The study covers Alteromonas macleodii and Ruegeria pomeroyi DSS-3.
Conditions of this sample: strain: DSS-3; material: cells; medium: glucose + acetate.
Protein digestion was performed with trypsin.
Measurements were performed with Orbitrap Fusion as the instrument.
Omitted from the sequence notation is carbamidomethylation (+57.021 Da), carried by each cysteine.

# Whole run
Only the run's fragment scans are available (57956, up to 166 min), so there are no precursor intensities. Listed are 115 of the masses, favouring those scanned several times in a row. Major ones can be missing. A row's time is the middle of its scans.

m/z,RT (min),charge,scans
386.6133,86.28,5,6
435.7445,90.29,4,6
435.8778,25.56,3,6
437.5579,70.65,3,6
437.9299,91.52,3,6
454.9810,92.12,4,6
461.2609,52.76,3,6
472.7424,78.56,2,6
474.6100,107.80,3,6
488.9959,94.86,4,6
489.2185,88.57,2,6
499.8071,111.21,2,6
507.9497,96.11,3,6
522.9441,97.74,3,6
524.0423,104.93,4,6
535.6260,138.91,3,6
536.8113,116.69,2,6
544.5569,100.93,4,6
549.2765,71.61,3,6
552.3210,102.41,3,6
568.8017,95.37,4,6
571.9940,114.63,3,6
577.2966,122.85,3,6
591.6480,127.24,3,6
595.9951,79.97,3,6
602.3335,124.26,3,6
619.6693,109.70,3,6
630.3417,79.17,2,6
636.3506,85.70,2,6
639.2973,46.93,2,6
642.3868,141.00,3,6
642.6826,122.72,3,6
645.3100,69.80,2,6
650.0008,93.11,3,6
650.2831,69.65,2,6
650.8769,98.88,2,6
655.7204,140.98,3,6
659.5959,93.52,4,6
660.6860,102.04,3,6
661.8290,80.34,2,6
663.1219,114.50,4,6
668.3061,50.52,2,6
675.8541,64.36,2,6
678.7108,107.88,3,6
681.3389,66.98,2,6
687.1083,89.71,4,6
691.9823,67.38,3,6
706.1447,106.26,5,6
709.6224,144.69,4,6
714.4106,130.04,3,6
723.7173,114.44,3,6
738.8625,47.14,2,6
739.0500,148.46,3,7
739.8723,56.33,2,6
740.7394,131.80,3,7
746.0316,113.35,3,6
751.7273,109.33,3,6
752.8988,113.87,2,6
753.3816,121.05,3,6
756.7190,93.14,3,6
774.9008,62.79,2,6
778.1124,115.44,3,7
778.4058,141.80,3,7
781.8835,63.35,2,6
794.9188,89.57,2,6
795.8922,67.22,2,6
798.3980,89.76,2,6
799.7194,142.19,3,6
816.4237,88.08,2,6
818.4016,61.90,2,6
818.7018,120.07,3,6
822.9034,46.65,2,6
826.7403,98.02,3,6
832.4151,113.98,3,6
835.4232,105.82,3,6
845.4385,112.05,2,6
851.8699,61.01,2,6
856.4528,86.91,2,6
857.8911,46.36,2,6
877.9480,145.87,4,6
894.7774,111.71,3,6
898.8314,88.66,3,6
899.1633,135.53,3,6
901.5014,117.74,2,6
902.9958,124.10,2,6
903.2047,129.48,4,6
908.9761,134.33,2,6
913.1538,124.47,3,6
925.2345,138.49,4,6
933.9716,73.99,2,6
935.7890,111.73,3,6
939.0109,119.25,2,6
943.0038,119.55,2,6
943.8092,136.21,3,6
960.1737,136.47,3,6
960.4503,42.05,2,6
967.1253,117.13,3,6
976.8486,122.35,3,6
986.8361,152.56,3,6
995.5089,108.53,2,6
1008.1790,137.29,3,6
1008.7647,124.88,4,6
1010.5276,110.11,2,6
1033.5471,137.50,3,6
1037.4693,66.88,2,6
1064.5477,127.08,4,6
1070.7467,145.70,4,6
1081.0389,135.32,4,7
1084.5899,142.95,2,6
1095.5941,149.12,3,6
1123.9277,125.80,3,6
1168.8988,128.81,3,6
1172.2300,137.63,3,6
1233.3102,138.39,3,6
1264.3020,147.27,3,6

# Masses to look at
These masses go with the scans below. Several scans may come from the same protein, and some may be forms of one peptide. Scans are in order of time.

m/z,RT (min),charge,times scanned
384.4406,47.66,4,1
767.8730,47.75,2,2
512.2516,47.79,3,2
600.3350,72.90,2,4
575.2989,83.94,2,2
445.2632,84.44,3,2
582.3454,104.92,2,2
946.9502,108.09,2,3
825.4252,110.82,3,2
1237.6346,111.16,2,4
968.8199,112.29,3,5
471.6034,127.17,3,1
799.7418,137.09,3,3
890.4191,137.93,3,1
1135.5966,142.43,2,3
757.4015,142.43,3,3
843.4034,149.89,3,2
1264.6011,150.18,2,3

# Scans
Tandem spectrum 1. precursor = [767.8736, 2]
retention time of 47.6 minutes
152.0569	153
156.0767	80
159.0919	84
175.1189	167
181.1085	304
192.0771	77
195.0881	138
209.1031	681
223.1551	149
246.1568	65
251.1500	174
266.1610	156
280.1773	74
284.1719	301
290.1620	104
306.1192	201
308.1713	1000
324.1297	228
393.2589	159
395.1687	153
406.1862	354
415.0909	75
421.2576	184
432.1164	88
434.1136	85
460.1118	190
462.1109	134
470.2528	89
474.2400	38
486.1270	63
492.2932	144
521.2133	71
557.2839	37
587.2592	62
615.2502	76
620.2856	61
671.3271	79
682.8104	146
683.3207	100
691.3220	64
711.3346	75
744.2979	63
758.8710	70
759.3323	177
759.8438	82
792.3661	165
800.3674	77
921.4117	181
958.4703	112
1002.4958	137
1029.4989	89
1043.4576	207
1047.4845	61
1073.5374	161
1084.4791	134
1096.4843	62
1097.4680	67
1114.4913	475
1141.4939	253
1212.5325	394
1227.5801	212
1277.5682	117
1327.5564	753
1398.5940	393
Fragment matches:
- 284.1719: y2
- 470.2528: y3
- 557.2839: y4
- 671.3271: y5
- 800.3674: y6
- 1043.4576: y8
- 1114.4913: y9
- 1227.5801: y10
- 711.3346: y12 2+
- 308.1713: b3
- 421.2576: b4
- 492.2932: b5
- 266.1610: y2-H2O
- 1096.4843: y9-H2O
- 1097.4680: y9-NH3
- 290.1620: b3-H2O
- 1047.4845: b10-H2O
- 280.1773: a3
- 393.2589: a4
- 758.8710: precursor-H2O 2+
- 159.0919: imm. W
Putative peptide: LGHLANEENSWHK
Match confidence: high, 99%
Protein: TRAP dicarboxylate transporter, DctP subunit, putative (SPO1721, Q5LSP4)
Further peaks fit a co-eluting peptide: HADAGYETAVDCAR [z=2] - y1 175.1189, b2 209.1031, y2 246.1568, b3 324.1297, b4 395.1687, y3 406.1862, y4 521.2133, b6 615.2502, y5 620.2856, y6 691.3220, b7 744.2979, y7 792.3661, y8 921.4117, y9 1084.4791, y10 1141.4939, y11 1212.5325, y12 1327.5564, y13 1398.5940

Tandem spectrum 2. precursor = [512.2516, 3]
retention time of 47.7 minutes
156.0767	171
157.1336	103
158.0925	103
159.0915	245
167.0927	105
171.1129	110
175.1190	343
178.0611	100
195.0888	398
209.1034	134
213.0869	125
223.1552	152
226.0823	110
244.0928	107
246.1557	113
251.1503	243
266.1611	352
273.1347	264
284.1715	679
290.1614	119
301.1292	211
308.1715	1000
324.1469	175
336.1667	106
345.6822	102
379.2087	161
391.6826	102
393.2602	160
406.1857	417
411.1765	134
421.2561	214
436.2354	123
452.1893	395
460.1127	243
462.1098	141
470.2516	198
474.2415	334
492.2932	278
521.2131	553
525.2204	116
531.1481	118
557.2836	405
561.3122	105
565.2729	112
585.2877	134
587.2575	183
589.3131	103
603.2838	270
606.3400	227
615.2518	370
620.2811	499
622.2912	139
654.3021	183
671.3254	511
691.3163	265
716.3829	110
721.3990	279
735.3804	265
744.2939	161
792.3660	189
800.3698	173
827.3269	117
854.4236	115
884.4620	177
The same neutral mass as scan 1, in a different charge state and at about the same time. Recurring here: that scan's b3, b4, b5, y2, y3, y4, y5 and y6.
Fragment matches:
- 284.1715: y2
- 470.2516: y3
- 557.2836: y4
- 671.3254: y5
- 336.1667: y5 2+
- 800.3698: y6
- 171.1129: b2
- 308.1715: b3
- 421.2561: b4
- 492.2932: b5
- 606.3400: b6
- 735.3804: b7
- 266.1611: y2-H2O
- 654.3021: y5-NH3
- 391.6826: y6-H2O 2+
- 290.1614: b3-H2O
- 589.3131: b6-NH3
- 393.2602: a4
- 379.2087: GHLA internal
- 411.1765: SWH internal
- 525.2204: NSWH internal
- 159.0915: imm. W
Putative peptide: LGHLANEENSWHK
Match confidence: high, 99%
Protein: TRAP dicarboxylate transporter, DctP subunit, putative (SPO1721, Q5LSP4)

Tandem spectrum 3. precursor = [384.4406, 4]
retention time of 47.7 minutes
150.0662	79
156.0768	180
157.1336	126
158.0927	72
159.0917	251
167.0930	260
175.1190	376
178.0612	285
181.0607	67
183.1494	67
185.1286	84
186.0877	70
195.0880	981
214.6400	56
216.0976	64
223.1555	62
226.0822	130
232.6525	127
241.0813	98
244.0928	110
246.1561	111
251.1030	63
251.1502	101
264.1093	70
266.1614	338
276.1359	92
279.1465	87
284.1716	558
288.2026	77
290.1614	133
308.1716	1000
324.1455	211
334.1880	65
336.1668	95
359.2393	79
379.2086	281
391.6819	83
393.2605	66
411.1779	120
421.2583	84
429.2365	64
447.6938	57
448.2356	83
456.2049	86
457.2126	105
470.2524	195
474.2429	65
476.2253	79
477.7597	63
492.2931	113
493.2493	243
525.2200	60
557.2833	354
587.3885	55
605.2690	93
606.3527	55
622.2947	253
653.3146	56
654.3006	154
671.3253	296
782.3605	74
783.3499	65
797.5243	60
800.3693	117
The same neutral mass as scan 2, at another charge and at about the same time. The peaks in common include that scan's b4, b5, y2, y3, y4, y5, y5 2+ and y6.
Fragment matches:
- 284.1716: y2
- 470.2524: y3
- 557.2833: y4
- 279.1465: y4 2+
- 671.3253: y5
- 336.1668: y5 2+
- 800.3693: y6
- 308.1716: b3
- 421.2583: b4
- 492.2931: b5
- 266.1614: y2-H2O
- 653.3146: y5-H2O
- 654.3006: y5-NH3
- 782.3605: y6-H2O
- 783.3499: y6-NH3
- 391.6819: y6-H2O 2+
- 456.2049: y7-H2O 2+
- 290.1614: b3-H2O
- 393.2605: a4
- 379.2086: GHLA internal
- 411.1779: SWH internal
- 525.2200: NSWH internal
- 159.0917: imm. W
Putative peptide: LGHLANEENSWHK
Match confidence: high, 99%
Protein: TRAP dicarboxylate transporter, DctP subunit, putative (SPO1721, Q5LSP4)

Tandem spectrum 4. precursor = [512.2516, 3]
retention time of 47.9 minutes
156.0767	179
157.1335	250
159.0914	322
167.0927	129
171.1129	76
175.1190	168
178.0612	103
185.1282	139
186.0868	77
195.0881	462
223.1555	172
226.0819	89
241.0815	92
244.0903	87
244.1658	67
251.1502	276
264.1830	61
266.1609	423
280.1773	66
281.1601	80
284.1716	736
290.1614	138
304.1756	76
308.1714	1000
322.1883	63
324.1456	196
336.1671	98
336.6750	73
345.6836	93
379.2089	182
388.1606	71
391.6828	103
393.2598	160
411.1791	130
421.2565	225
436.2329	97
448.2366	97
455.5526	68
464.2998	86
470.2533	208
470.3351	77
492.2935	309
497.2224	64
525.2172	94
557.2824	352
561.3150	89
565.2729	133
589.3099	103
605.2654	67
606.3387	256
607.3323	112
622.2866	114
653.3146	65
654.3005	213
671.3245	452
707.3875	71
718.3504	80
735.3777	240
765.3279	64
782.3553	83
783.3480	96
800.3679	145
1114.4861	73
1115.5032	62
The same precursor as scan 2 and at about the same time. Recurring here: that scan's b6, b7, y2, y3, y4, y5, y5 2+ and y6.
Fragment matches:
- 284.1716: y2
- 470.2533: y3
- 557.2824: y4
- 671.3245: y5
- 336.1671: y5 2+
- 800.3679: y6
- 1114.4861: y9
- 455.5526: y11 3+
- 171.1129: b2
- 308.1714: b3
- 421.2565: b4
- 492.2935: b5
- 606.3387: b6
- 735.3777: b7
- 266.1609: y2-H2O
- 653.3146: y5-H2O
- 654.3005: y5-NH3
- 782.3553: y6-H2O
- 783.3480: y6-NH3
- 391.6828: y6-H2O 2+
- 290.1614: b3-H2O
- 589.3099: b6-NH3
- 718.3504: b7-NH3
- 280.1773: a3
- 393.2598: a4
- 464.2998: a5
- 707.3875: a7
- 157.1335: LA-CO internal
- 167.0927: GH-CO internal
- 185.1282: LA internal
- 186.0868: AN internal
- 195.0881: GH internal
- 223.1555: HL-CO internal
- 226.0819: NE-H2O internal
- 244.0903: NE internal
- 251.1502: HL internal
- 322.1883: HLA internal
- 324.1456: WH internal
- 379.2089: GHLA internal
- 388.1606: NSW internal
- 411.1791: SWH internal
- 436.2329: HLAN internal
- 525.2172: NSWH internal
- 159.0914: imm. W
Putative peptide: LGHLANEENSWHK
Match confidence: high, 99%
Protein: TRAP dicarboxylate transporter, DctP subunit, putative (SPO1721, Q5LSP4)

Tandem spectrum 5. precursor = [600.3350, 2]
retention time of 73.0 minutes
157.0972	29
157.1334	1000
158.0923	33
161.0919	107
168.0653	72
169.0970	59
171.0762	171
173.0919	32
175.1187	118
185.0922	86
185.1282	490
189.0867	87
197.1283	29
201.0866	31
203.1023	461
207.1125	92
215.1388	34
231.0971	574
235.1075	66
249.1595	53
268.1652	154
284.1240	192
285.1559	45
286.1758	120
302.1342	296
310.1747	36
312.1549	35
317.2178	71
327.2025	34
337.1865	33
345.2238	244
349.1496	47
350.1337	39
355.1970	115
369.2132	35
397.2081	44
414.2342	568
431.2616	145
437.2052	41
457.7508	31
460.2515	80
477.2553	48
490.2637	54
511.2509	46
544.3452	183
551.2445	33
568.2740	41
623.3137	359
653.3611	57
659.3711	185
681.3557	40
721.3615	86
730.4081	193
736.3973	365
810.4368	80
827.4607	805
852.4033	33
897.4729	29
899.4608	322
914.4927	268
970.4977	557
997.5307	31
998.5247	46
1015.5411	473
Fragment matches:
- 317.2178: y3
- 431.2616: y4
- 544.3452: y5
- 659.3711: y6
- 730.4081: y7
- 827.4607: y8
- 414.2342: y8 2+
- 914.4927: y9
- 457.7508: y9 2+
- 1015.5411: y10
- 185.1282: b2
- 286.1758: b3
- 810.4368: y8-NH3
- 897.4729: y9-NH3
- 997.5307: y10-H2O
- 268.1652: b3-H2O
- 355.1970: b4-H2O
- 157.1334: a2
- 157.0972: SP-CO internal
- 161.0919: TS-CO internal
- 169.0970: PA internal
- 171.0762: TS-H2O internal
- 185.0922: SP internal
- 189.0867: TS internal
- 197.1283: IT-H2O internal
- 215.1388: IT internal
- 284.1240: PAD internal
- 285.1559: LNG internal
- 397.2081: PADL internal
- 511.2509: PADLN internal
- 568.2740: PADLNG internal
Putative peptide: AITSPADLNGLK
Match confidence: high, 99%
Protein: TRAP dicarboxylate transporter, DctP subunit, putative (SPO1721, Q5LSP4)
Further peaks fit a co-eluting peptide: TEAYIYDAVR [z=2] - y1 175.1187, b2 231.0971, b3 302.1342, y3 345.2238, y4 460.2515, y5 623.3137, y6 736.3973, y7 899.4608, y8 970.4977

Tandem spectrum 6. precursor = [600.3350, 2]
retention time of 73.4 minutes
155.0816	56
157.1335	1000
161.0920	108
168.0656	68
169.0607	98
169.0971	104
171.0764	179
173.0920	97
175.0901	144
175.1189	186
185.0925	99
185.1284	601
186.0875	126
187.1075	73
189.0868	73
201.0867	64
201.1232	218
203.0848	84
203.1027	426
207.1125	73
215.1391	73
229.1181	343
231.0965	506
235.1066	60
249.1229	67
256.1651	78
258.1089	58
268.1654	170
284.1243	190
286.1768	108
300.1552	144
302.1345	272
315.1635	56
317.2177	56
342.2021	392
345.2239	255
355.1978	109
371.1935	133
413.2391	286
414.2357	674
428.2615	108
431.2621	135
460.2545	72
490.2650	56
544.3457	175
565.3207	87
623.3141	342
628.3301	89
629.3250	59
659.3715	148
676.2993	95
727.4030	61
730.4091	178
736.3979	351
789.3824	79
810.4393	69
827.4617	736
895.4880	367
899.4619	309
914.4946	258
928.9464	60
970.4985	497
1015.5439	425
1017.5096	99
Same precursor as scan 5 and at about the same time. Shared peaks include scan 5's y4, y5, y6, y7, y8, y8 2+, y9 and y10.
Fragment matches:
- 317.2177: y3
- 431.2621: y4
- 544.3457: y5
- 659.3715: y6
- 730.4091: y7
- 827.4617: y8
- 414.2357: y8 2+
- 914.4946: y9
- 1015.5439: y10
- 185.1284: b2
- 286.1768: b3
- 810.4393: y8-NH3
- 268.1654: b3-H2O
- 355.1978: b4-H2O
- 157.1335: a2
- 284.1243: PAD internal
- 300.1552: ADL internal
Putative peptide: AITSPADLNGLK
Match confidence: high, 99%
Protein: TRAP dicarboxylate transporter, DctP subunit, putative (SPO1721, Q5LSP4)
Further peaks fit a co-eluting peptide: TEAYIYDAVR [z=2] - y1 175.1189, b2 231.0965, b3 302.1345, y3 345.2239, y4 460.2545, y5 623.3141, y6 736.3979, y7 899.4619, y8 970.4985

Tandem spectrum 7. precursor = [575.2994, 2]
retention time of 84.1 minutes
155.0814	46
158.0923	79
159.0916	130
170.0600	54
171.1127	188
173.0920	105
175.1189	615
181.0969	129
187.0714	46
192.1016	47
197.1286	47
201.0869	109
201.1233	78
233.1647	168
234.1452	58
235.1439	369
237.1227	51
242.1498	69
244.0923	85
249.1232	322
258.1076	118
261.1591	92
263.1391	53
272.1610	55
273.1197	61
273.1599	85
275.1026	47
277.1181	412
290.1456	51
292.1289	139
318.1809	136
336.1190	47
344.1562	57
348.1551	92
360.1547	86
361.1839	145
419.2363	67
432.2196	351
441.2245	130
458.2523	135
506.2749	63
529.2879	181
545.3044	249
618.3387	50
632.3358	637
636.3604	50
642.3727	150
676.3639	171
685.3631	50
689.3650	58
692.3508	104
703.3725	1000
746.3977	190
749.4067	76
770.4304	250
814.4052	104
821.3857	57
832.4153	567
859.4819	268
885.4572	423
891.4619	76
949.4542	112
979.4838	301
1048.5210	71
Fragment matches:
- 175.1189: y1
- 290.1456: y2
- 361.1839: y3
- 432.2196: y4
- 545.3044: y5
- 632.3358: y6
- 703.3725: y7
- 832.4153: y8
- 979.4838: y9
- 171.1127: b2
- 318.1809: b3
- 158.0923: y1-NH3
- 273.1197: y2-NH3
- 344.1562: y3-NH3
- 685.3631: y7-H2O
- 814.4052: y8-H2O
- 173.0920: EA-CO internal
- 187.0714: AD internal
- 201.0869: EA internal
- 201.1233: SL internal
- 233.1647: LF-CO internal
- 249.1232: FE-CO internal
- 258.1076: AAD internal
- 261.1591: LF internal
- 272.1610: ASL internal
- 277.1181: FE internal
- 348.1551: FEA internal
Putative peptide: GLFEASLAADR
Match confidence: high, 99%
Protein: TRAP dicarboxylate transporter, DctP subunit, putative (SPO1721, Q5LSP4)

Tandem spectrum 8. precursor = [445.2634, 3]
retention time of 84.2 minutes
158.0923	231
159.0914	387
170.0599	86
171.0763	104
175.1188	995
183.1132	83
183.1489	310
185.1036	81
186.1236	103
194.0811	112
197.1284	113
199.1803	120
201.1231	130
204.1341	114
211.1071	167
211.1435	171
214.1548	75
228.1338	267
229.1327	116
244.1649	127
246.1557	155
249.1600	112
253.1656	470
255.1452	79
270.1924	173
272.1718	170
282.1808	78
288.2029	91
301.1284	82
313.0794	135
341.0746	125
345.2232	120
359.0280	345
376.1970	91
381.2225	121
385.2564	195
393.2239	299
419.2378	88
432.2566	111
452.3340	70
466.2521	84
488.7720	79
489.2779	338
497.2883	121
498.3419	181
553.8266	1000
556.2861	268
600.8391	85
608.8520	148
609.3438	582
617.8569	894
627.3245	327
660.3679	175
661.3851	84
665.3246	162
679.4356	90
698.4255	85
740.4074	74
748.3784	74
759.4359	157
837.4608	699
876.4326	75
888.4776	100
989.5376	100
Fragment matches:
- 175.1188: y1
- 246.1557: y2
- 393.2239: y3
- 556.2861: y4
- 627.3245: y5
- 740.4074: y6
- 837.4608: y7
- 419.2378: y7 2+
- 497.2883: y8 2+
- 553.8266: y9 2+
- 617.8569: y10 2+
- 228.1338: b2
- 249.1600: b4 2+
- 158.0923: y1-NH3
- 376.1970: y3-NH3
- 488.7720: y8-NH3 2+
- 609.3438: y10-NH3 2+
- 211.1071: b2-NH3
- 345.2232: b6-H2O 2+
- 183.1489: PI-CO internal
- 211.1435: PI internal
- 270.1924: IR internal
- 282.1808: PIA internal
Putative peptide: VQIRPIAYFAR
Match confidence: high, 99%
Protein: TRAP dicarboxylate transporter, DctP subunit, putative (SPO1721, Q5LSP4)

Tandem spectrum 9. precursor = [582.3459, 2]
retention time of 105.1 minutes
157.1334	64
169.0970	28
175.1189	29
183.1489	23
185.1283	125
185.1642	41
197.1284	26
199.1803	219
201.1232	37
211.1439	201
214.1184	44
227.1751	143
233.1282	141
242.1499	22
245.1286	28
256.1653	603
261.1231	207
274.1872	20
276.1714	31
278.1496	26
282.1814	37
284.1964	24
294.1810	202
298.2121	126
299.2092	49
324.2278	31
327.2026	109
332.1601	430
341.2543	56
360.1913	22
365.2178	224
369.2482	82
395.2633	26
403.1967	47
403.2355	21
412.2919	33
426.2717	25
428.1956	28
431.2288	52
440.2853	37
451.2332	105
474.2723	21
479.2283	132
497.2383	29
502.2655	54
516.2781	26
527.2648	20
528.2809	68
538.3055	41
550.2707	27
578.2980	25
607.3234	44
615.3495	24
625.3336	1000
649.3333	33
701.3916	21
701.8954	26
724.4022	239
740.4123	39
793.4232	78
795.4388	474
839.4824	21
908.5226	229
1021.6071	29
Fragment matches:
- 294.1810: y2
- 365.2178: y3
- 528.2809: y4
- 625.3336: y5
- 724.4022: y6
- 795.4388: y7
- 908.5226: y8
- 1021.6071: y9
- 256.1653: b3
- 369.2482: b4
- 440.2853: b5
- 276.1714: y2-H2O
- 341.2543: a4
- 412.2919: a5
- 197.1284: VP internal
- 199.1803: LL-CO internal
- 227.1751: LL internal
- 233.1282: PY-CO internal
- 261.1231: PY internal
- 284.1964: LAV internal
- 298.2121: ALL internal
- 332.1601: PYA internal
- 360.1913: VPY internal
- 431.2288: AVPY internal
- 479.2283: PYAF internal
Putative peptide: AALLAVPYAFK
Match confidence: high, 99%
Protein: TRAP dicarboxylate transporter, DctP subunit, putative (SPO1721, Q5LSP4)
Further peaks fit a co-eluting peptide: LAKPGAMAVLPASPFFK [z=3] - b2 185.1283, y4 538.3055, b8 740.4123, y7 793.4232, b9 839.4824

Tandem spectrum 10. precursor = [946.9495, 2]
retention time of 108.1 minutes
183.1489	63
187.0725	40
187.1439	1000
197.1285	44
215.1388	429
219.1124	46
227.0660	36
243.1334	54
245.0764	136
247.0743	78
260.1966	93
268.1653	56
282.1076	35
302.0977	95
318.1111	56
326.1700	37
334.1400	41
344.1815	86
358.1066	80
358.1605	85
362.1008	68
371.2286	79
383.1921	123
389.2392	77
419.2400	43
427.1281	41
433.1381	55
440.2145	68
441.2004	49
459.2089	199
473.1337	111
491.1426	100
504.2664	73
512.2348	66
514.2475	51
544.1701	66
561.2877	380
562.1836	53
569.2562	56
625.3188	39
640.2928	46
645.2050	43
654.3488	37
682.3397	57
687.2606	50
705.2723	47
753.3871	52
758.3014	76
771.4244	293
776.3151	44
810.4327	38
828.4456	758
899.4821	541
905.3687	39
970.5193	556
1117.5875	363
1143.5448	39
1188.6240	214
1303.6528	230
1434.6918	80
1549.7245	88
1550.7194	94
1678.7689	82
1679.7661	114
Fragment matches:
- 260.1966: y2
- 389.2392: y3
- 504.2664: y4
- 561.2877: y5
- 771.4244: y7
- 828.4456: y8
- 899.4821: y9
- 970.5193: y10
- 1117.5875: y11
- 1188.6240: y12
- 1303.6528: y13
- 1434.6918: y14
- 1549.7245: y15
- 1678.7689: y16
- 215.1388: b2
- 344.1815: b3
- 459.2089: b4
- 705.2723: b6
- 776.3151: b7
- 371.2286: y3-H2O
- 810.4327: y8-H2O
- 197.1285: b2-H2O
- 326.1700: b3-H2O
- 441.2004: b4-H2O
- 687.2606: b6-H2O
- 758.3014: b7-H2O
- 905.3687: b8-H2O
- 187.1439: a2
- 187.0725: DA internal
- 219.1124: AF internal
- 227.0660: ED-H2O internal
- 243.1334: IE internal
- 245.0764: ED internal
- 247.0743: DM internal
- 268.1653: GPI internal
- 302.0977: GDE internal
- 318.1111: MDA internal
- 334.1400: DAF internal
- 358.1605: IED internal
- 362.1008: DMD internal
- 383.1921: PIGD internal
- 433.1381: DMDA internal
- 491.1426: EDMD internal
- 512.2348: PIGDE internal
- 625.3188: PIGDEI internal
- 1550.7194: y15 M+1
- 1679.7661: y16 M+1
Putative peptide: TIEDMDAFAAGPIGDEIK
Match confidence: high, 99%
Protein: TRAP dicarboxylate transporter, DctP subunit, putative (SPO1721, Q5LSP4)

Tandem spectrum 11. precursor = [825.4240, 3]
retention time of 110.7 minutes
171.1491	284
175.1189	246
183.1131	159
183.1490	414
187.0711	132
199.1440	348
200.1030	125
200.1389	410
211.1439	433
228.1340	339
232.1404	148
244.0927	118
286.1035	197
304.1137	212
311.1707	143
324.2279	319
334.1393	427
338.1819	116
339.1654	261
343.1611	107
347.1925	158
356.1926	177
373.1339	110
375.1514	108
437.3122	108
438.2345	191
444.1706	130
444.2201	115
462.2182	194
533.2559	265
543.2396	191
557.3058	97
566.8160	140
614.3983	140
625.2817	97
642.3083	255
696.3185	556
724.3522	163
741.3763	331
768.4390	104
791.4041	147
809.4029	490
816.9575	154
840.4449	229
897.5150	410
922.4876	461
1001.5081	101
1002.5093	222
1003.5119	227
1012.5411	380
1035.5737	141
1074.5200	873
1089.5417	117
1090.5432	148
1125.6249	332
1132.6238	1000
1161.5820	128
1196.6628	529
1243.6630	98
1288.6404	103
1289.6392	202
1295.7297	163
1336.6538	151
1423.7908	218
Fragment matches:
- 347.1925: y3
- 462.2182: y4
- 533.2559: y5
- 696.3185: y6
- 809.4029: y7
- 922.4876: y8
- 1035.5737: y9
- 1132.6238: y10
- 566.8160: y10 2+
- 199.1440: b2
- 741.3763: b7
- 840.4449: b8
- 1243.6630: y11-NH3
- 724.3522: b7-NH3
- 171.1491: a2
- 286.1035: TSD-H2O internal
- 304.1137: TSD internal
- 324.2279: PLL internal
- 343.1611: VNE internal
- 373.1339: NEE internal
- 375.1514: TSDA internal
- 437.3122: PLLI internal
- 444.1706: NEEA internal
Putative peptide: VVVNEEAVTSDAQPLLIYADAEK
Match confidence: high, 99%
Protein: ATP-dependent Clp protease ATP-binding subunit ClpX (clpX, Q5LUP9)
Further peaks fit a co-eluting peptide: QVGAVALDAPDLAAALR [z=2] - y1 175.1189, b2 228.1340, b4 356.1926, y6 614.3983, y9 897.5150, y10 1012.5411, y11 1125.6249, y12 1196.6628, y13 1295.7297, y15 1423.7908

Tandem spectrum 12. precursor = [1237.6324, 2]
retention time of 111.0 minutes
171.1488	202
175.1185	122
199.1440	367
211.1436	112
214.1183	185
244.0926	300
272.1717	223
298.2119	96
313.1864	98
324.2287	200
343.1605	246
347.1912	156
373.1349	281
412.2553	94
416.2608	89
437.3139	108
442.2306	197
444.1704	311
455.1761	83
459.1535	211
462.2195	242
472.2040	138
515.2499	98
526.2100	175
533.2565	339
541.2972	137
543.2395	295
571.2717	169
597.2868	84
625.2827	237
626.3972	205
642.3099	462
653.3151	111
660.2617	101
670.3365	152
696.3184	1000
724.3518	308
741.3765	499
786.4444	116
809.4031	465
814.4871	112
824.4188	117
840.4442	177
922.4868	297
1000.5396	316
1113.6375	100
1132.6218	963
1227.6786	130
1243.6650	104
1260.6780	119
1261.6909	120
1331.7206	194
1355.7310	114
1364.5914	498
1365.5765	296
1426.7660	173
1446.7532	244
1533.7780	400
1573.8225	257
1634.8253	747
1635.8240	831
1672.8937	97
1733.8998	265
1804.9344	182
Same neutral mass as scan 11, in a different charge state and at about the same time. Recurring here: scan 11's b8, y3, y4, y5, y6, y7, y8 and y10.
Fragment matches:
- 347.1912: y3
- 462.2195: y4
- 533.2565: y5
- 696.3184: y6
- 809.4031: y7
- 922.4868: y8
- 1132.6218: y10
- 1260.6780: y11
- 1331.7206: y12
- 1446.7532: y13
- 1533.7780: y14
- 1634.8253: y15
- 1733.8998: y16
- 1804.9344: y17
- 199.1440: b2
- 298.2119: b3
- 412.2553: b4
- 541.2972: b5
- 670.3365: b6
- 741.3765: b7
- 840.4442: b8
- 515.2499: y5-H2O
- 1243.6650: y11-NH3
- 653.3151: b6-NH3
- 724.3518: b7-NH3
- 171.1488: a2
- 211.1436: PL internal
- 214.1183: VN internal
- 244.0926: NE internal
- 313.1864: VVN internal
- 324.2287: PLL internal
- 343.1605: VNE internal
- 373.1349: NEE internal
- 437.3139: PLLI internal
- 442.2306: VVNE internal
- 444.1704: NEEA internal
- 472.2040: VNEE internal
- 1261.6909: y11 M+1
- 1635.8240: y15 M+1
Putative peptide: VVVNEEAVTSDAQPLLIYADAEK
Match confidence: high, 99%
Protein: ATP-dependent Clp protease ATP-binding subunit ClpX (clpX, Q5LUP9)

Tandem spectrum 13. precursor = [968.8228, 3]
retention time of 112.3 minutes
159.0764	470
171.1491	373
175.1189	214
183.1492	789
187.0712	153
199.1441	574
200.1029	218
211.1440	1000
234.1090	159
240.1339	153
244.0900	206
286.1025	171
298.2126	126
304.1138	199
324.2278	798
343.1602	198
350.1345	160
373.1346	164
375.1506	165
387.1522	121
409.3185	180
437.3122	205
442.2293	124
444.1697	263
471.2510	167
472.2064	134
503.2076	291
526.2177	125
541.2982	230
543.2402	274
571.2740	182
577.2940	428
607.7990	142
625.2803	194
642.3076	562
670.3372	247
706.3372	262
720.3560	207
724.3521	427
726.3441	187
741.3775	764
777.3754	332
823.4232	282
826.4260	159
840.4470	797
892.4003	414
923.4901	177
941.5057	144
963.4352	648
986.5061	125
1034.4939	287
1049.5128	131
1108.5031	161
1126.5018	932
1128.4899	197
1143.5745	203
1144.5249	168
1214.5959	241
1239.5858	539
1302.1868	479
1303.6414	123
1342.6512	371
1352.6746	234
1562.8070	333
Against scan 12, this peptide measures about 430.20 Da heavier. Recurring here: that scan's b2, b3, b5, b6, b7 and b8. Shifted by that mass: scan 12's y3 to 777.3754 (y9 here), y4 to 892.4003 (y10 here), y5 to 963.4352 (y11 here), y6 to 1126.5018 (y12 here), y7 to 1239.5858 (y13 here).
Fragment matches:
- 234.1090: y3
- 577.2940: y7
- 706.3372: y8
- 777.3754: y9
- 892.4003: y10
- 963.4352: y11
- 1126.5018: y12
- 1239.5858: y13
- 1352.6746: y14
- 1562.8070: y16
- 199.1441: b2
- 298.2126: b3
- 541.2982: b5
- 670.3372: b6
- 741.3775: b7
- 840.4470: b8
- 1214.5959: b12
- 1342.6512: b13
- 724.3521: b7-NH3
- 823.4232: b8-NH3
- 923.4901: b9-H2O
- 171.1491: a2
- 159.0764: SA internal
- 183.1492: PL-CO internal
- 187.0712: DA internal
- 200.1029: AQ internal
- 211.1440: PL internal
- 286.1025: TSD-H2O internal
- 304.1138: TSD internal
- 324.2278: PLL internal
- 343.1602: VNE internal
- 350.1345: YAD internal
- 373.1346: NEE internal
- 375.1506: TSDA internal
- 387.1522: ADAE internal
- 437.3122: PLLI internal
- 442.2293: VVNE internal
- 444.1697: NEEA internal
- 472.2064: VNEE internal
Putative peptide: VVVNEEAVTSDAQPLLIYADAEKGSASAG
Match confidence: high, 99%
Protein: ATP-dependent Clp protease ATP-binding subunit ClpX (clpX, Q5LUP9)

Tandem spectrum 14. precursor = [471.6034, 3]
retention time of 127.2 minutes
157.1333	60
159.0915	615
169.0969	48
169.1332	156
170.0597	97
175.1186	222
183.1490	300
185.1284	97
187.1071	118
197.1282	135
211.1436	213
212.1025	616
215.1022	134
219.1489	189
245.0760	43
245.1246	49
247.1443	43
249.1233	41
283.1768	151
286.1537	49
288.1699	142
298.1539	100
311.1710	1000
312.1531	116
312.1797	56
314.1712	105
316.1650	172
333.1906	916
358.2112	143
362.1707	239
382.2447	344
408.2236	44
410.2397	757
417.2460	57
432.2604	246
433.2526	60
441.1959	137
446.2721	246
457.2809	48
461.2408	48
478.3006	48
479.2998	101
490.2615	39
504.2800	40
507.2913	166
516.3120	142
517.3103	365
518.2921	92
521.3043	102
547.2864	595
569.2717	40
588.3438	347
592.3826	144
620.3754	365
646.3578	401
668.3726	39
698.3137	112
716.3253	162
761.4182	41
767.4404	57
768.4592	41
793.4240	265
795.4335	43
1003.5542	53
Fragment matches:
- 333.1906: y2
- 432.2604: y3
- 547.2864: y4
- 646.3578: y5
- 793.4240: y6
- 1003.5542: y8
- 197.1282: b2
- 311.1710: b3
- 410.2397: b4
- 507.2913: b5
- 620.3754: b6
- 767.4404: b7
- 316.1650: y2-NH3
- 490.2615: b5-NH3
- 169.1332: a2
- 283.1768: a3
- 382.2447: a4
- 479.2998: a5
- 592.3826: a6
- 183.1490: PL-CO internal
- 187.1071: VD-CO internal
- 211.1436: PL internal
- 212.1025: PN internal
- 215.1022: VD internal
- 219.1489: FV-CO internal
- 247.1443: FV internal
- 286.1537: VW internal
- 314.1712: VDV internal
- 358.2112: PLF internal
- 362.1707: FVD internal
- 408.2236: PNVP internal
- 457.2809: VPLF internal
- 461.2408: FVDV internal
- 521.3043: PNVPL internal
- 668.3726: PNVPLF internal
- 159.0915: imm. W
Putative peptide: VPNVPLFVDVWK
Match confidence: high, 98%
Protein: TRAP dicarboxylate transporter, DctP subunit, putative (SPO1721, Q5LSP4)

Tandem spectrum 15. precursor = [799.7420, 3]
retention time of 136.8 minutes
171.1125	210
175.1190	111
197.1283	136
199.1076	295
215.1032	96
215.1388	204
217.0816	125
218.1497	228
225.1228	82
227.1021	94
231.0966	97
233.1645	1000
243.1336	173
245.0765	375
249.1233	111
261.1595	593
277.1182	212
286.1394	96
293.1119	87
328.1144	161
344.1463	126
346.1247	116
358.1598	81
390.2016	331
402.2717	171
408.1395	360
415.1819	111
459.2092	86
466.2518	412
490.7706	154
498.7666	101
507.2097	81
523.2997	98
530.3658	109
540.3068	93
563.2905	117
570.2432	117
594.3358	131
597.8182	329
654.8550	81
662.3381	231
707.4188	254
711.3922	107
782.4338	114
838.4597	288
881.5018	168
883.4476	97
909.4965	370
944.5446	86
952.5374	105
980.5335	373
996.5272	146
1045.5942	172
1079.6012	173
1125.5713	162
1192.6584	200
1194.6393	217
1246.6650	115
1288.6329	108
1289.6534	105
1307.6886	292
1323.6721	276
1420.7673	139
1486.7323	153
Fragment matches:
- 218.1497: y2
- 402.2717: y4
- 530.3658: y5
- 944.5446: y9
- 1045.5942: y10
- 523.2997: y10 2+
- 1192.6584: y11
- 1307.6886: y12
- 1420.7673: y13
- 883.4476: y16 2+
- 261.1595: b2
- 390.2016: b3
- 233.1645: a2
- 328.1144: EDT-H2O internal
- 346.1247: EDT internal
- 358.1598: LED internal
- 415.1819: DDAL internal
- 459.2092: LEDT internal
Putative peptide: LFELEDTELDFTDDALKAIAK
Match confidence: high, 99%
Protein: ATP-dependent Clp protease ATP-binding subunit ClpX (clpX, Q5LUP9)

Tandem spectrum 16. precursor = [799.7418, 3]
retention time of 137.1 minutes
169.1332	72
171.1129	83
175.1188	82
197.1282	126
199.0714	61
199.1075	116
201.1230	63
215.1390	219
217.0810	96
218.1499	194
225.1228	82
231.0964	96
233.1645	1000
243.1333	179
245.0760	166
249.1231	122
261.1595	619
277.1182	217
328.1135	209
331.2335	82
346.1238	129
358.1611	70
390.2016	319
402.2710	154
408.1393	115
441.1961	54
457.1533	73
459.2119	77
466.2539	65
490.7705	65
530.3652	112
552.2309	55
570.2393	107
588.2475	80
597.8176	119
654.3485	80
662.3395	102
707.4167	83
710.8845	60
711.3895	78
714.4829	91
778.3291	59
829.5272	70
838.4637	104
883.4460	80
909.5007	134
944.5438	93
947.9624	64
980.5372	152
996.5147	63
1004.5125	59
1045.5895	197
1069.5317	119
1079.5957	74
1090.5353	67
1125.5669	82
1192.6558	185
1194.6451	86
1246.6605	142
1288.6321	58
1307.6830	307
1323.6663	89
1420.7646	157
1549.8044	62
The same precursor as scan 15 and at about the same time. Recurring here: scan 15's y4, y5, y9, y10, y11, y12, y13 and y16 2+.
Fragment matches:
- 218.1499: y2
- 331.2335: y3
- 402.2710: y4
- 530.3652: y5
- 714.4829: y7
- 944.5438: y9
- 1045.5895: y10
- 1192.6558: y11
- 1307.6830: y12
- 654.3485: y12 2+
- 1420.7646: y13
- 710.8845: y13 2+
- 1549.8044: y14
- 883.4460: y16 2+
- 947.9624: y17 2+
- 1004.5125: y18 2+
- 261.1595: b2
- 390.2016: b3
- 1090.5353: b9
- 201.1230: y2-NH3
- 233.1645: a2
- 199.0714: DT-H2O internal
- 215.1390: EL-CO internal
- 217.0810: DT internal
- 225.1228: EL-H2O internal
- 231.0964: TE internal
- 243.1333: EL internal
- 245.0760: ED internal
- 249.1231: FT internal
- 277.1182: FE internal
- 328.1135: EDT-H2O internal
- 346.1238: EDT internal
- 358.1611: LED internal
- 459.2119: LEDT internal
- 711.3895: y13 2+ M+1
Putative peptide: LFELEDTELDFTDDALKAIAK
Match confidence: high, 99%
Protein: ATP-dependent Clp protease ATP-binding subunit ClpX (clpX, Q5LUP9)

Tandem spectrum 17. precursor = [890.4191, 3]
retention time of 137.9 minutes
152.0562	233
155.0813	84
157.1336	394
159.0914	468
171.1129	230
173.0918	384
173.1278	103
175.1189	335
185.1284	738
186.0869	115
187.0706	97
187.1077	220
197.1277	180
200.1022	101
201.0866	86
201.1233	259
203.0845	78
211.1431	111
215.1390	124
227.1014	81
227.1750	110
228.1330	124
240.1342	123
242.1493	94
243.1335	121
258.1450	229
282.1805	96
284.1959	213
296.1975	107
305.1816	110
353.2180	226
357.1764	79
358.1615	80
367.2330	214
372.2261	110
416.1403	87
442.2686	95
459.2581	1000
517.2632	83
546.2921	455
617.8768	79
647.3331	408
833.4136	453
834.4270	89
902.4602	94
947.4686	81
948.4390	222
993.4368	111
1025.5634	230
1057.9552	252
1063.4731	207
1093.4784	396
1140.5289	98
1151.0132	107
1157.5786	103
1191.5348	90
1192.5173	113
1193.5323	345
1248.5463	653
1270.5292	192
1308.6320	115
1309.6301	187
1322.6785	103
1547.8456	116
Fragment matches:
- 175.1189: y1
- 258.1450: b3
- 240.1342: b3-H2O
Putative peptide: GTVCVDMQNFDSVLEVDSLSRAAR
Match confidence: very low, 30%
Alternatives: ALEELGAYWFEEPVAPEDLDGYR, very low, 5%

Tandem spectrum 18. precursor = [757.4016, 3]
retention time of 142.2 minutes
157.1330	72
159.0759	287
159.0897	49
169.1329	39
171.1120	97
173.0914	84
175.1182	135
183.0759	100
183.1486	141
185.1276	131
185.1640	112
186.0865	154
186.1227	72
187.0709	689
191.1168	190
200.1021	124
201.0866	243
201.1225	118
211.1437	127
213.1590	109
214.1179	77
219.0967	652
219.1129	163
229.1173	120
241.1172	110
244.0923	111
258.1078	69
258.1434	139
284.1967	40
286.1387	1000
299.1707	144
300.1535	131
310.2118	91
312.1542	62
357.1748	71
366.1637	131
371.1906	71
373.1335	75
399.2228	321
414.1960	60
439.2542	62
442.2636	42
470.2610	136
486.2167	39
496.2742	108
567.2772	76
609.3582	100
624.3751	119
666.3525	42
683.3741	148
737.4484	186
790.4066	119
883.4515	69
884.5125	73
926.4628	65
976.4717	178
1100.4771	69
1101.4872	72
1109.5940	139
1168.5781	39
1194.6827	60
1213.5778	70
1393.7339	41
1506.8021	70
Fragment matches:
- 219.0967: y2
- 366.1637: y3
- 187.0709: b2
- 286.1387: b3
- 399.2228: b4
- 470.2610: b5
- 683.3741: b7
- 926.4628: b9
- 1168.5781: b11
- 1393.7339: b13
- 1506.8021: b14
- 201.0866: y2-H2O
- 567.2772: b6-NH3
- 666.3525: b7-NH3
- 159.0759: a2
- 258.1434: a3
- 442.2636: a5
- 157.1330: LA-CO internal
- 171.1120: AV internal
- 183.1486: PI-CO internal
- 185.1276: LA internal
- 185.1640: VL-CO internal
- 186.0865: AN internal
- 186.1227: NV-CO internal
- 191.1168: FA-CO internal
- 201.1225: VE-CO internal
- 211.1437: PI internal
- 213.1590: VL internal
- 214.1179: NV internal
- 219.1129: FA internal
- 229.1173: VE internal
- 244.0923: NE internal
- 284.1967: AVL internal
- 299.1707: LAN internal
- 300.1535: EGL internal
- 310.2118: PIV internal
- 373.1335: NEE internal
- 439.2542: PIVE internal
- 486.2167: NEEI internal
- 496.2742: PIVEG internal
- 609.3582: PIVEGL internal
Putative peptide: DAVLANVNEEIKPIVEGLFAE
Match confidence: high, 99%
Protein: TRAP dicarboxylate transporter, DctP subunit, putative (SPO1721, Q5LSP4)

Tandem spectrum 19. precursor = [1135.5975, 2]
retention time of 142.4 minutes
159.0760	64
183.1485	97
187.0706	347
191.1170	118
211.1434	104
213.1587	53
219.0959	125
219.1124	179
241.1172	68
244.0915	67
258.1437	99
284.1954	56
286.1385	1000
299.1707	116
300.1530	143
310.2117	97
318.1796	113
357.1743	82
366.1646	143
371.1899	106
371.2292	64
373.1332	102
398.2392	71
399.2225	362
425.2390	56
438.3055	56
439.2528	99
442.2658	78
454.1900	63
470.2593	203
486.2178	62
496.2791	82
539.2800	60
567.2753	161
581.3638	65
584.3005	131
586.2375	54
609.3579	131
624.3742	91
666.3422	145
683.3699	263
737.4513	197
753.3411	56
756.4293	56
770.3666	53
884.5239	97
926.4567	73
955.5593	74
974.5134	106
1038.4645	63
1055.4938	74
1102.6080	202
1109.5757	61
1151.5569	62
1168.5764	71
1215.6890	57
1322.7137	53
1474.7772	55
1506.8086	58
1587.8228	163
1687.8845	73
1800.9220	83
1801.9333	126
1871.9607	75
Same neutral mass as scan 18, in a different charge state and at about the same time. Recurring here: that scan's b4, b5, b7, b9, b11, b14, y2 and y3.
Fragment matches:
- 219.0959: y2
- 366.1646: y3
- 974.5134: y9
- 1102.6080: y10
- 1215.6890: y11
- 1587.8228: y14
- 1800.9220: y16
- 1871.9607: y17
- 187.0706: b2
- 286.1385: b3
- 399.2225: b4
- 470.2593: b5
- 584.3005: b6
- 683.3699: b7
- 926.4567: b9
- 1055.4938: b10
- 1168.5764: b11
- 1506.8086: b14
- 567.2753: b6-NH3
- 666.3422: b7-NH3
- 1038.4645: b10-NH3
- 1151.5569: b11-NH3
- 159.0760: a2
- 258.1437: a3
- 371.2292: a4
- 442.2658: a5
- 183.1485: PI-CO internal
- 191.1170: FA-CO internal
- 211.1434: PI internal
- 213.1587: VL internal
- 219.1124: FA internal
- 244.0915: NE internal
- 284.1954: AVL internal
- 299.1707: LAN internal
- 300.1530: EGL internal
- 310.2117: PIV internal
- 318.1796: GLF internal
- 373.1332: NEE internal
- 398.2392: VLAN internal
- 438.3055: KPIV internal
- 439.2528: PIVE internal
- 486.2178: NEEI internal
- 609.3579: PIVEGL internal
- 1801.9333: y16 M+1
Putative peptide: DAVLANVNEEIKPIVEGLFAE
Match confidence: high, 99%
Protein: TRAP dicarboxylate transporter, DctP subunit, putative (SPO1721, Q5LSP4)

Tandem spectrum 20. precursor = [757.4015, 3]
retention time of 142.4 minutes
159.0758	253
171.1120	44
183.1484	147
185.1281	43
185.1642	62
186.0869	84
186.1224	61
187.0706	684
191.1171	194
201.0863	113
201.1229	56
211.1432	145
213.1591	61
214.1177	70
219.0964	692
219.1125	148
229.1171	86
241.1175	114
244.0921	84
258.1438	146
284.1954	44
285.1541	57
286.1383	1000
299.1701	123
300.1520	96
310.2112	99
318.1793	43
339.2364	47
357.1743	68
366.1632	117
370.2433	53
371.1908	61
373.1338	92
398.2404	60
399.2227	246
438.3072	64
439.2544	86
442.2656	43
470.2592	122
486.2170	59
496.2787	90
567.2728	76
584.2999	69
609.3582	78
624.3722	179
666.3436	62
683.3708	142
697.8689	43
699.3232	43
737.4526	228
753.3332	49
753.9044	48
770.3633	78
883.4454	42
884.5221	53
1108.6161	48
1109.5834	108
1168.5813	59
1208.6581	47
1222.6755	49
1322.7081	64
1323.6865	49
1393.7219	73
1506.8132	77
The same precursor as scan 18 and at about the same time. Shared peaks include that scan's b4, b5, b7, b11, b13, b14, y2 and y3.
Fragment matches:
- 219.0964: y2
- 366.1632: y3
- 187.0706: b2
- 286.1383: b3
- 399.2227: b4
- 470.2592: b5
- 584.2999: b6
- 683.3708: b7
- 1168.5813: b11
- 1393.7219: b13
- 1506.8132: b14
- 753.9044: b14 2+
- 201.0863: y2-H2O
- 567.2728: b6-NH3
- 666.3436: b7-NH3
- 159.0758: a2
- 258.1438: a3
- 442.2656: a5
- 171.1120: AV internal
- 183.1484: PI-CO internal
- 185.1281: LA internal
- 185.1642: VL-CO internal
- 186.0869: AN internal
- 186.1224: NV-CO internal
- 191.1171: FA-CO internal
- 201.1229: VE-CO internal
- 211.1432: PI internal
- 213.1591: VL internal
- 214.1177: NV internal
- 219.1125: FA internal
- 229.1171: VE internal
- 244.0921: NE internal
- 284.1954: AVL internal
- 285.1541: ANV internal
- 299.1701: LAN internal
- 300.1520: EGL internal
- 310.2112: PIV internal
- 318.1793: GLF internal
- 339.2364: IKP internal
- 373.1338: NEE internal
- 398.2404: VLAN internal
- 438.3072: KPIV internal
- 439.2544: PIVE internal
- 486.2170: NEEI internal
- 609.3582: PIVEGL internal
Putative peptide: DAVLANVNEEIKPIVEGLFAE
Match confidence: high, 99%
Protein: TRAP dicarboxylate transporter, DctP subunit, putative (SPO1721, Q5LSP4)

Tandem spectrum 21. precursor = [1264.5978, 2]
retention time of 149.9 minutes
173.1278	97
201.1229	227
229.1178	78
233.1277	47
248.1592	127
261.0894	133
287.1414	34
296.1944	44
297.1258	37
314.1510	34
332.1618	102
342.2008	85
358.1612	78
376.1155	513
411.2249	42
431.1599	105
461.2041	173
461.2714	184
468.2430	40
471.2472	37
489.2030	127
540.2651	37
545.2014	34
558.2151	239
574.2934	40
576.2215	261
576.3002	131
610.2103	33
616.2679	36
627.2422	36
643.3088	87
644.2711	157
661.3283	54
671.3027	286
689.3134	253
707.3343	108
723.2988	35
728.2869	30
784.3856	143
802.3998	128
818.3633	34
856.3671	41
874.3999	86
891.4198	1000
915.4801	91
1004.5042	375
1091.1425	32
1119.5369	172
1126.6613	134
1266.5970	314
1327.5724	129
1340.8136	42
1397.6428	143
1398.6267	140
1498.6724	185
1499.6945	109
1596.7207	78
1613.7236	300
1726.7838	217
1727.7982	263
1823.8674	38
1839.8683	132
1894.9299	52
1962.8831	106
Fragment matches:
- 248.1592: y2
- 461.2714: y4
- 576.3002: y5
- 707.3343: y6
- 891.4198: y8
- 1004.5042: y9
- 1119.5369: y10
- 1266.5970: y11
- 1397.6428: y12
- 1498.6724: y13
- 1613.7236: y14
- 1726.7838: y15
- 1839.8683: y16
- 201.1229: b2
- 332.1618: b3
- 461.2041: b4
- 576.2215: b5
- 689.3134: b6
- 802.3998: b7
- 915.4801: b8
- 874.3999: y8-NH3
- 314.1510: b3-H2O
- 558.2151: b5-H2O
- 671.3027: b6-H2O
- 784.3856: b7-H2O
- 173.1278: a2
- 229.1178: DI internal
- 261.0894: ME internal
- 342.2008: DIL internal
- 358.1612: EDI internal
- 376.1155: MED internal
- 431.1599: PSMD internal
- 545.2014: PSMDN internal
- 644.2711: PSMDNV internal
- 1727.7982: y15 M+1
Putative peptide: SIMEDILLDTMFDLPSMDNVTK
Match confidence: fairly high, 95%
Protein: ATP-dependent Clp protease ATP-binding subunit ClpX (clpX, Q5LUP9)

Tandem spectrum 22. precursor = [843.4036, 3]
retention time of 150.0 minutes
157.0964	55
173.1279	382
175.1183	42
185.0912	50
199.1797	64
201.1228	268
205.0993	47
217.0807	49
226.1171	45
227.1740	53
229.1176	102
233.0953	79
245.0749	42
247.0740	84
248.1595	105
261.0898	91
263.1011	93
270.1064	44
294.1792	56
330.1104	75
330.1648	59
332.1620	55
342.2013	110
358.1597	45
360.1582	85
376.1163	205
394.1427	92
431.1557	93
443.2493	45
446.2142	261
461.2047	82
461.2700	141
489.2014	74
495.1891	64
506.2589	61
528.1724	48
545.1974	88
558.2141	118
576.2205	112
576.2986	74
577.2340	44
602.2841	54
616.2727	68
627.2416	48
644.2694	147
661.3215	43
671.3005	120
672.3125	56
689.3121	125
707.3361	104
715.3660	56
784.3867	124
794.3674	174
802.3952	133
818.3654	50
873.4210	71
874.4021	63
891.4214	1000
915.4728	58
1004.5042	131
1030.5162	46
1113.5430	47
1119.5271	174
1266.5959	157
Same neutral mass as scan 21, in a different charge state and at about the same time. Recurring here: that scan's y2, y4, y5, y6, y8, y9, y10 and y11.
Fragment matches:
- 248.1595: y2
- 461.2700: y4
- 576.2986: y5
- 707.3361: y6
- 794.3674: y7
- 891.4214: y8
- 446.2142: y8 2+
- 1004.5042: y9
- 1119.5271: y10
- 1266.5959: y11
- 201.1228: b2
- 332.1620: b3
- 461.2047: b4
- 689.3121: b6
- 802.3952: b7
- 1030.5162: b9
- 874.4021: y8-NH3
- 671.3005: b6-H2O
- 784.3867: b7-H2O
- 1113.5430: b10-H2O
- 173.1279: a2
- 661.3215: a6
- 157.0964: PS-CO internal
- 185.0912: PS internal
- 199.1797: IL-CO internal
- 205.0993: TM-CO internal
- 217.0807: DT internal
- 227.1740: IL internal
- 229.1176: DI internal
- 233.0953: TM internal
- 245.0749: ED internal
- 247.0740: MD internal
- 261.0898: ME internal
- 263.1011: FD internal
- 330.1648: LDT internal
- 342.2013: DIL internal
- 358.1597: EDI internal
- 376.1163: MED internal
- 394.1427: MFD internal
- 431.1557: PSMD internal
- 443.2493: LLDT internal
- 489.2014: IMED internal
- 495.1891: DTMF internal
- 545.1974: PSMDN internal
- 644.2694: PSMDNV internal
Putative peptide: SIMEDILLDTMFDLPSMDNVTK
Match confidence: fairly high, 95%
Protein: ATP-dependent Clp protease ATP-binding subunit ClpX (clpX, Q5LUP9)

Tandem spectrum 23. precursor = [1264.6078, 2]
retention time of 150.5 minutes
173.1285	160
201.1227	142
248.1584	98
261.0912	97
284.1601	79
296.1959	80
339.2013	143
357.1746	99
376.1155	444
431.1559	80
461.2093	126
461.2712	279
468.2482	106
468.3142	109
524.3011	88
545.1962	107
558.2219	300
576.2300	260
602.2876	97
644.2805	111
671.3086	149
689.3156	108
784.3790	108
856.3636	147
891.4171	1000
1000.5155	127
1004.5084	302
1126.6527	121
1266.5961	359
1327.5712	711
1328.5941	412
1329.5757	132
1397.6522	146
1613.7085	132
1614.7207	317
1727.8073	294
The same neutral mass as scan 22, in a different charge state and at about the same time. The peaks in common include scan 22's b2, b4, b6, y2, y4, y8, y9 and y11.
Fragment matches:
- 248.1584: y2
- 461.2712: y4
- 891.4171: y8
- 1004.5084: y9
- 1266.5961: y11
- 1397.6522: y12
- 1613.7085: y14
- 201.1227: b2
- 461.2093: b4
- 576.2300: b5
- 689.3156: b6
- 558.2219: b5-H2O
- 671.3086: b6-H2O
- 784.3790: b7-H2O
- 173.1285: a2
- 261.0912: ME internal
- 376.1155: MED internal
- 431.1559: PSMD internal
Putative peptide: SIMEDILLDTMFDLPSMDNVTK
Match confidence: fairly high, 95%
Protein: ATP-dependent Clp protease ATP-binding subunit ClpX (clpX, Q5LUP9)

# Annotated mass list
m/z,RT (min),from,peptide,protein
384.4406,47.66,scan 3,LGHLANEENSWHK,"TRAP dicarboxylate transporter, DctP subunit, putative (Q5LSP4)"
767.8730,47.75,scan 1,LGHLANEENSWHK,"TRAP dicarboxylate transporter, DctP subunit, putative (Q5LSP4)"
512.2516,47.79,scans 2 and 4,LGHLANEENSWHK,"TRAP dicarboxylate transporter, DctP subunit, putative (Q5LSP4)"
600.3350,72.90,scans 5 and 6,AITSPADLNGLK,"TRAP dicarboxylate transporter, DctP subunit, putative (Q5LSP4)"
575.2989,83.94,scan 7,GLFEASLAADR,"TRAP dicarboxylate transporter, DctP subunit, putative (Q5LSP4)"
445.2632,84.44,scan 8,VQIRPIAYFAR,"TRAP dicarboxylate transporter, DctP subunit, putative (Q5LSP4)"
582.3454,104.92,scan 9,AALLAVPYAFK,"TRAP dicarboxylate transporter, DctP subunit, putative (Q5LSP4)"
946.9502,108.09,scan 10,TIEDMDAFAAGPIGDEIK,"TRAP dicarboxylate transporter, DctP subunit, putative (Q5LSP4)"
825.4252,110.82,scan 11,VVVNEEAVTSDAQPLLIYADAEK,clpX
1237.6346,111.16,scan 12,VVVNEEAVTSDAQPLLIYADAEK,clpX
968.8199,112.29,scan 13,VVVNEEAVTSDAQPLLIYADAEKGSASAG,clpX
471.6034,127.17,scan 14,VPNVPLFVDVWK,"TRAP dicarboxylate transporter, DctP subunit, putative (Q5LSP4)"
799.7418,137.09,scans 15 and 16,LFELEDTELDFTDDALKAIAK,clpX
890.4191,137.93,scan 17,GTVCVDMQNFDSVLEVDSLSRAAR (only a guess),-
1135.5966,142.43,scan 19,DAVLANVNEEIKPIVEGLFAE,"TRAP dicarboxylate transporter, DctP subunit, putative (Q5LSP4)"
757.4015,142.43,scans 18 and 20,DAVLANVNEEIKPIVEGLFAE,"TRAP dicarboxylate transporter, DctP subunit, putative (Q5LSP4)"
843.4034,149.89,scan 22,SIMEDILLDTMFDLPSMDNVTK,clpX
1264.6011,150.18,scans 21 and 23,SIMEDILLDTMFDLPSMDNVTK,clpX

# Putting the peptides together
- Scans 1, 2, 3, 4, 5, 6, 7, 8, 9, 10, 14, 18, 19 and 20: 8 peptides of TRAP dicarboxylate transporter, DctP subunit, putative (SPO1721, Q5LSP4). These scans cover residues 48-60, 118-146, 153-163, 173-184, 187-198, 286-296 and 320-340 of its 340 residues.
- Scans 11, 12, 13, 15, 16, 21, 22 and 23: 4 peptides of ATP-dependent Clp protease ATP-binding subunit ClpX (clpX, Q5LUP9). These scans cover residues 338-358 and 372-422 of its 422 residues.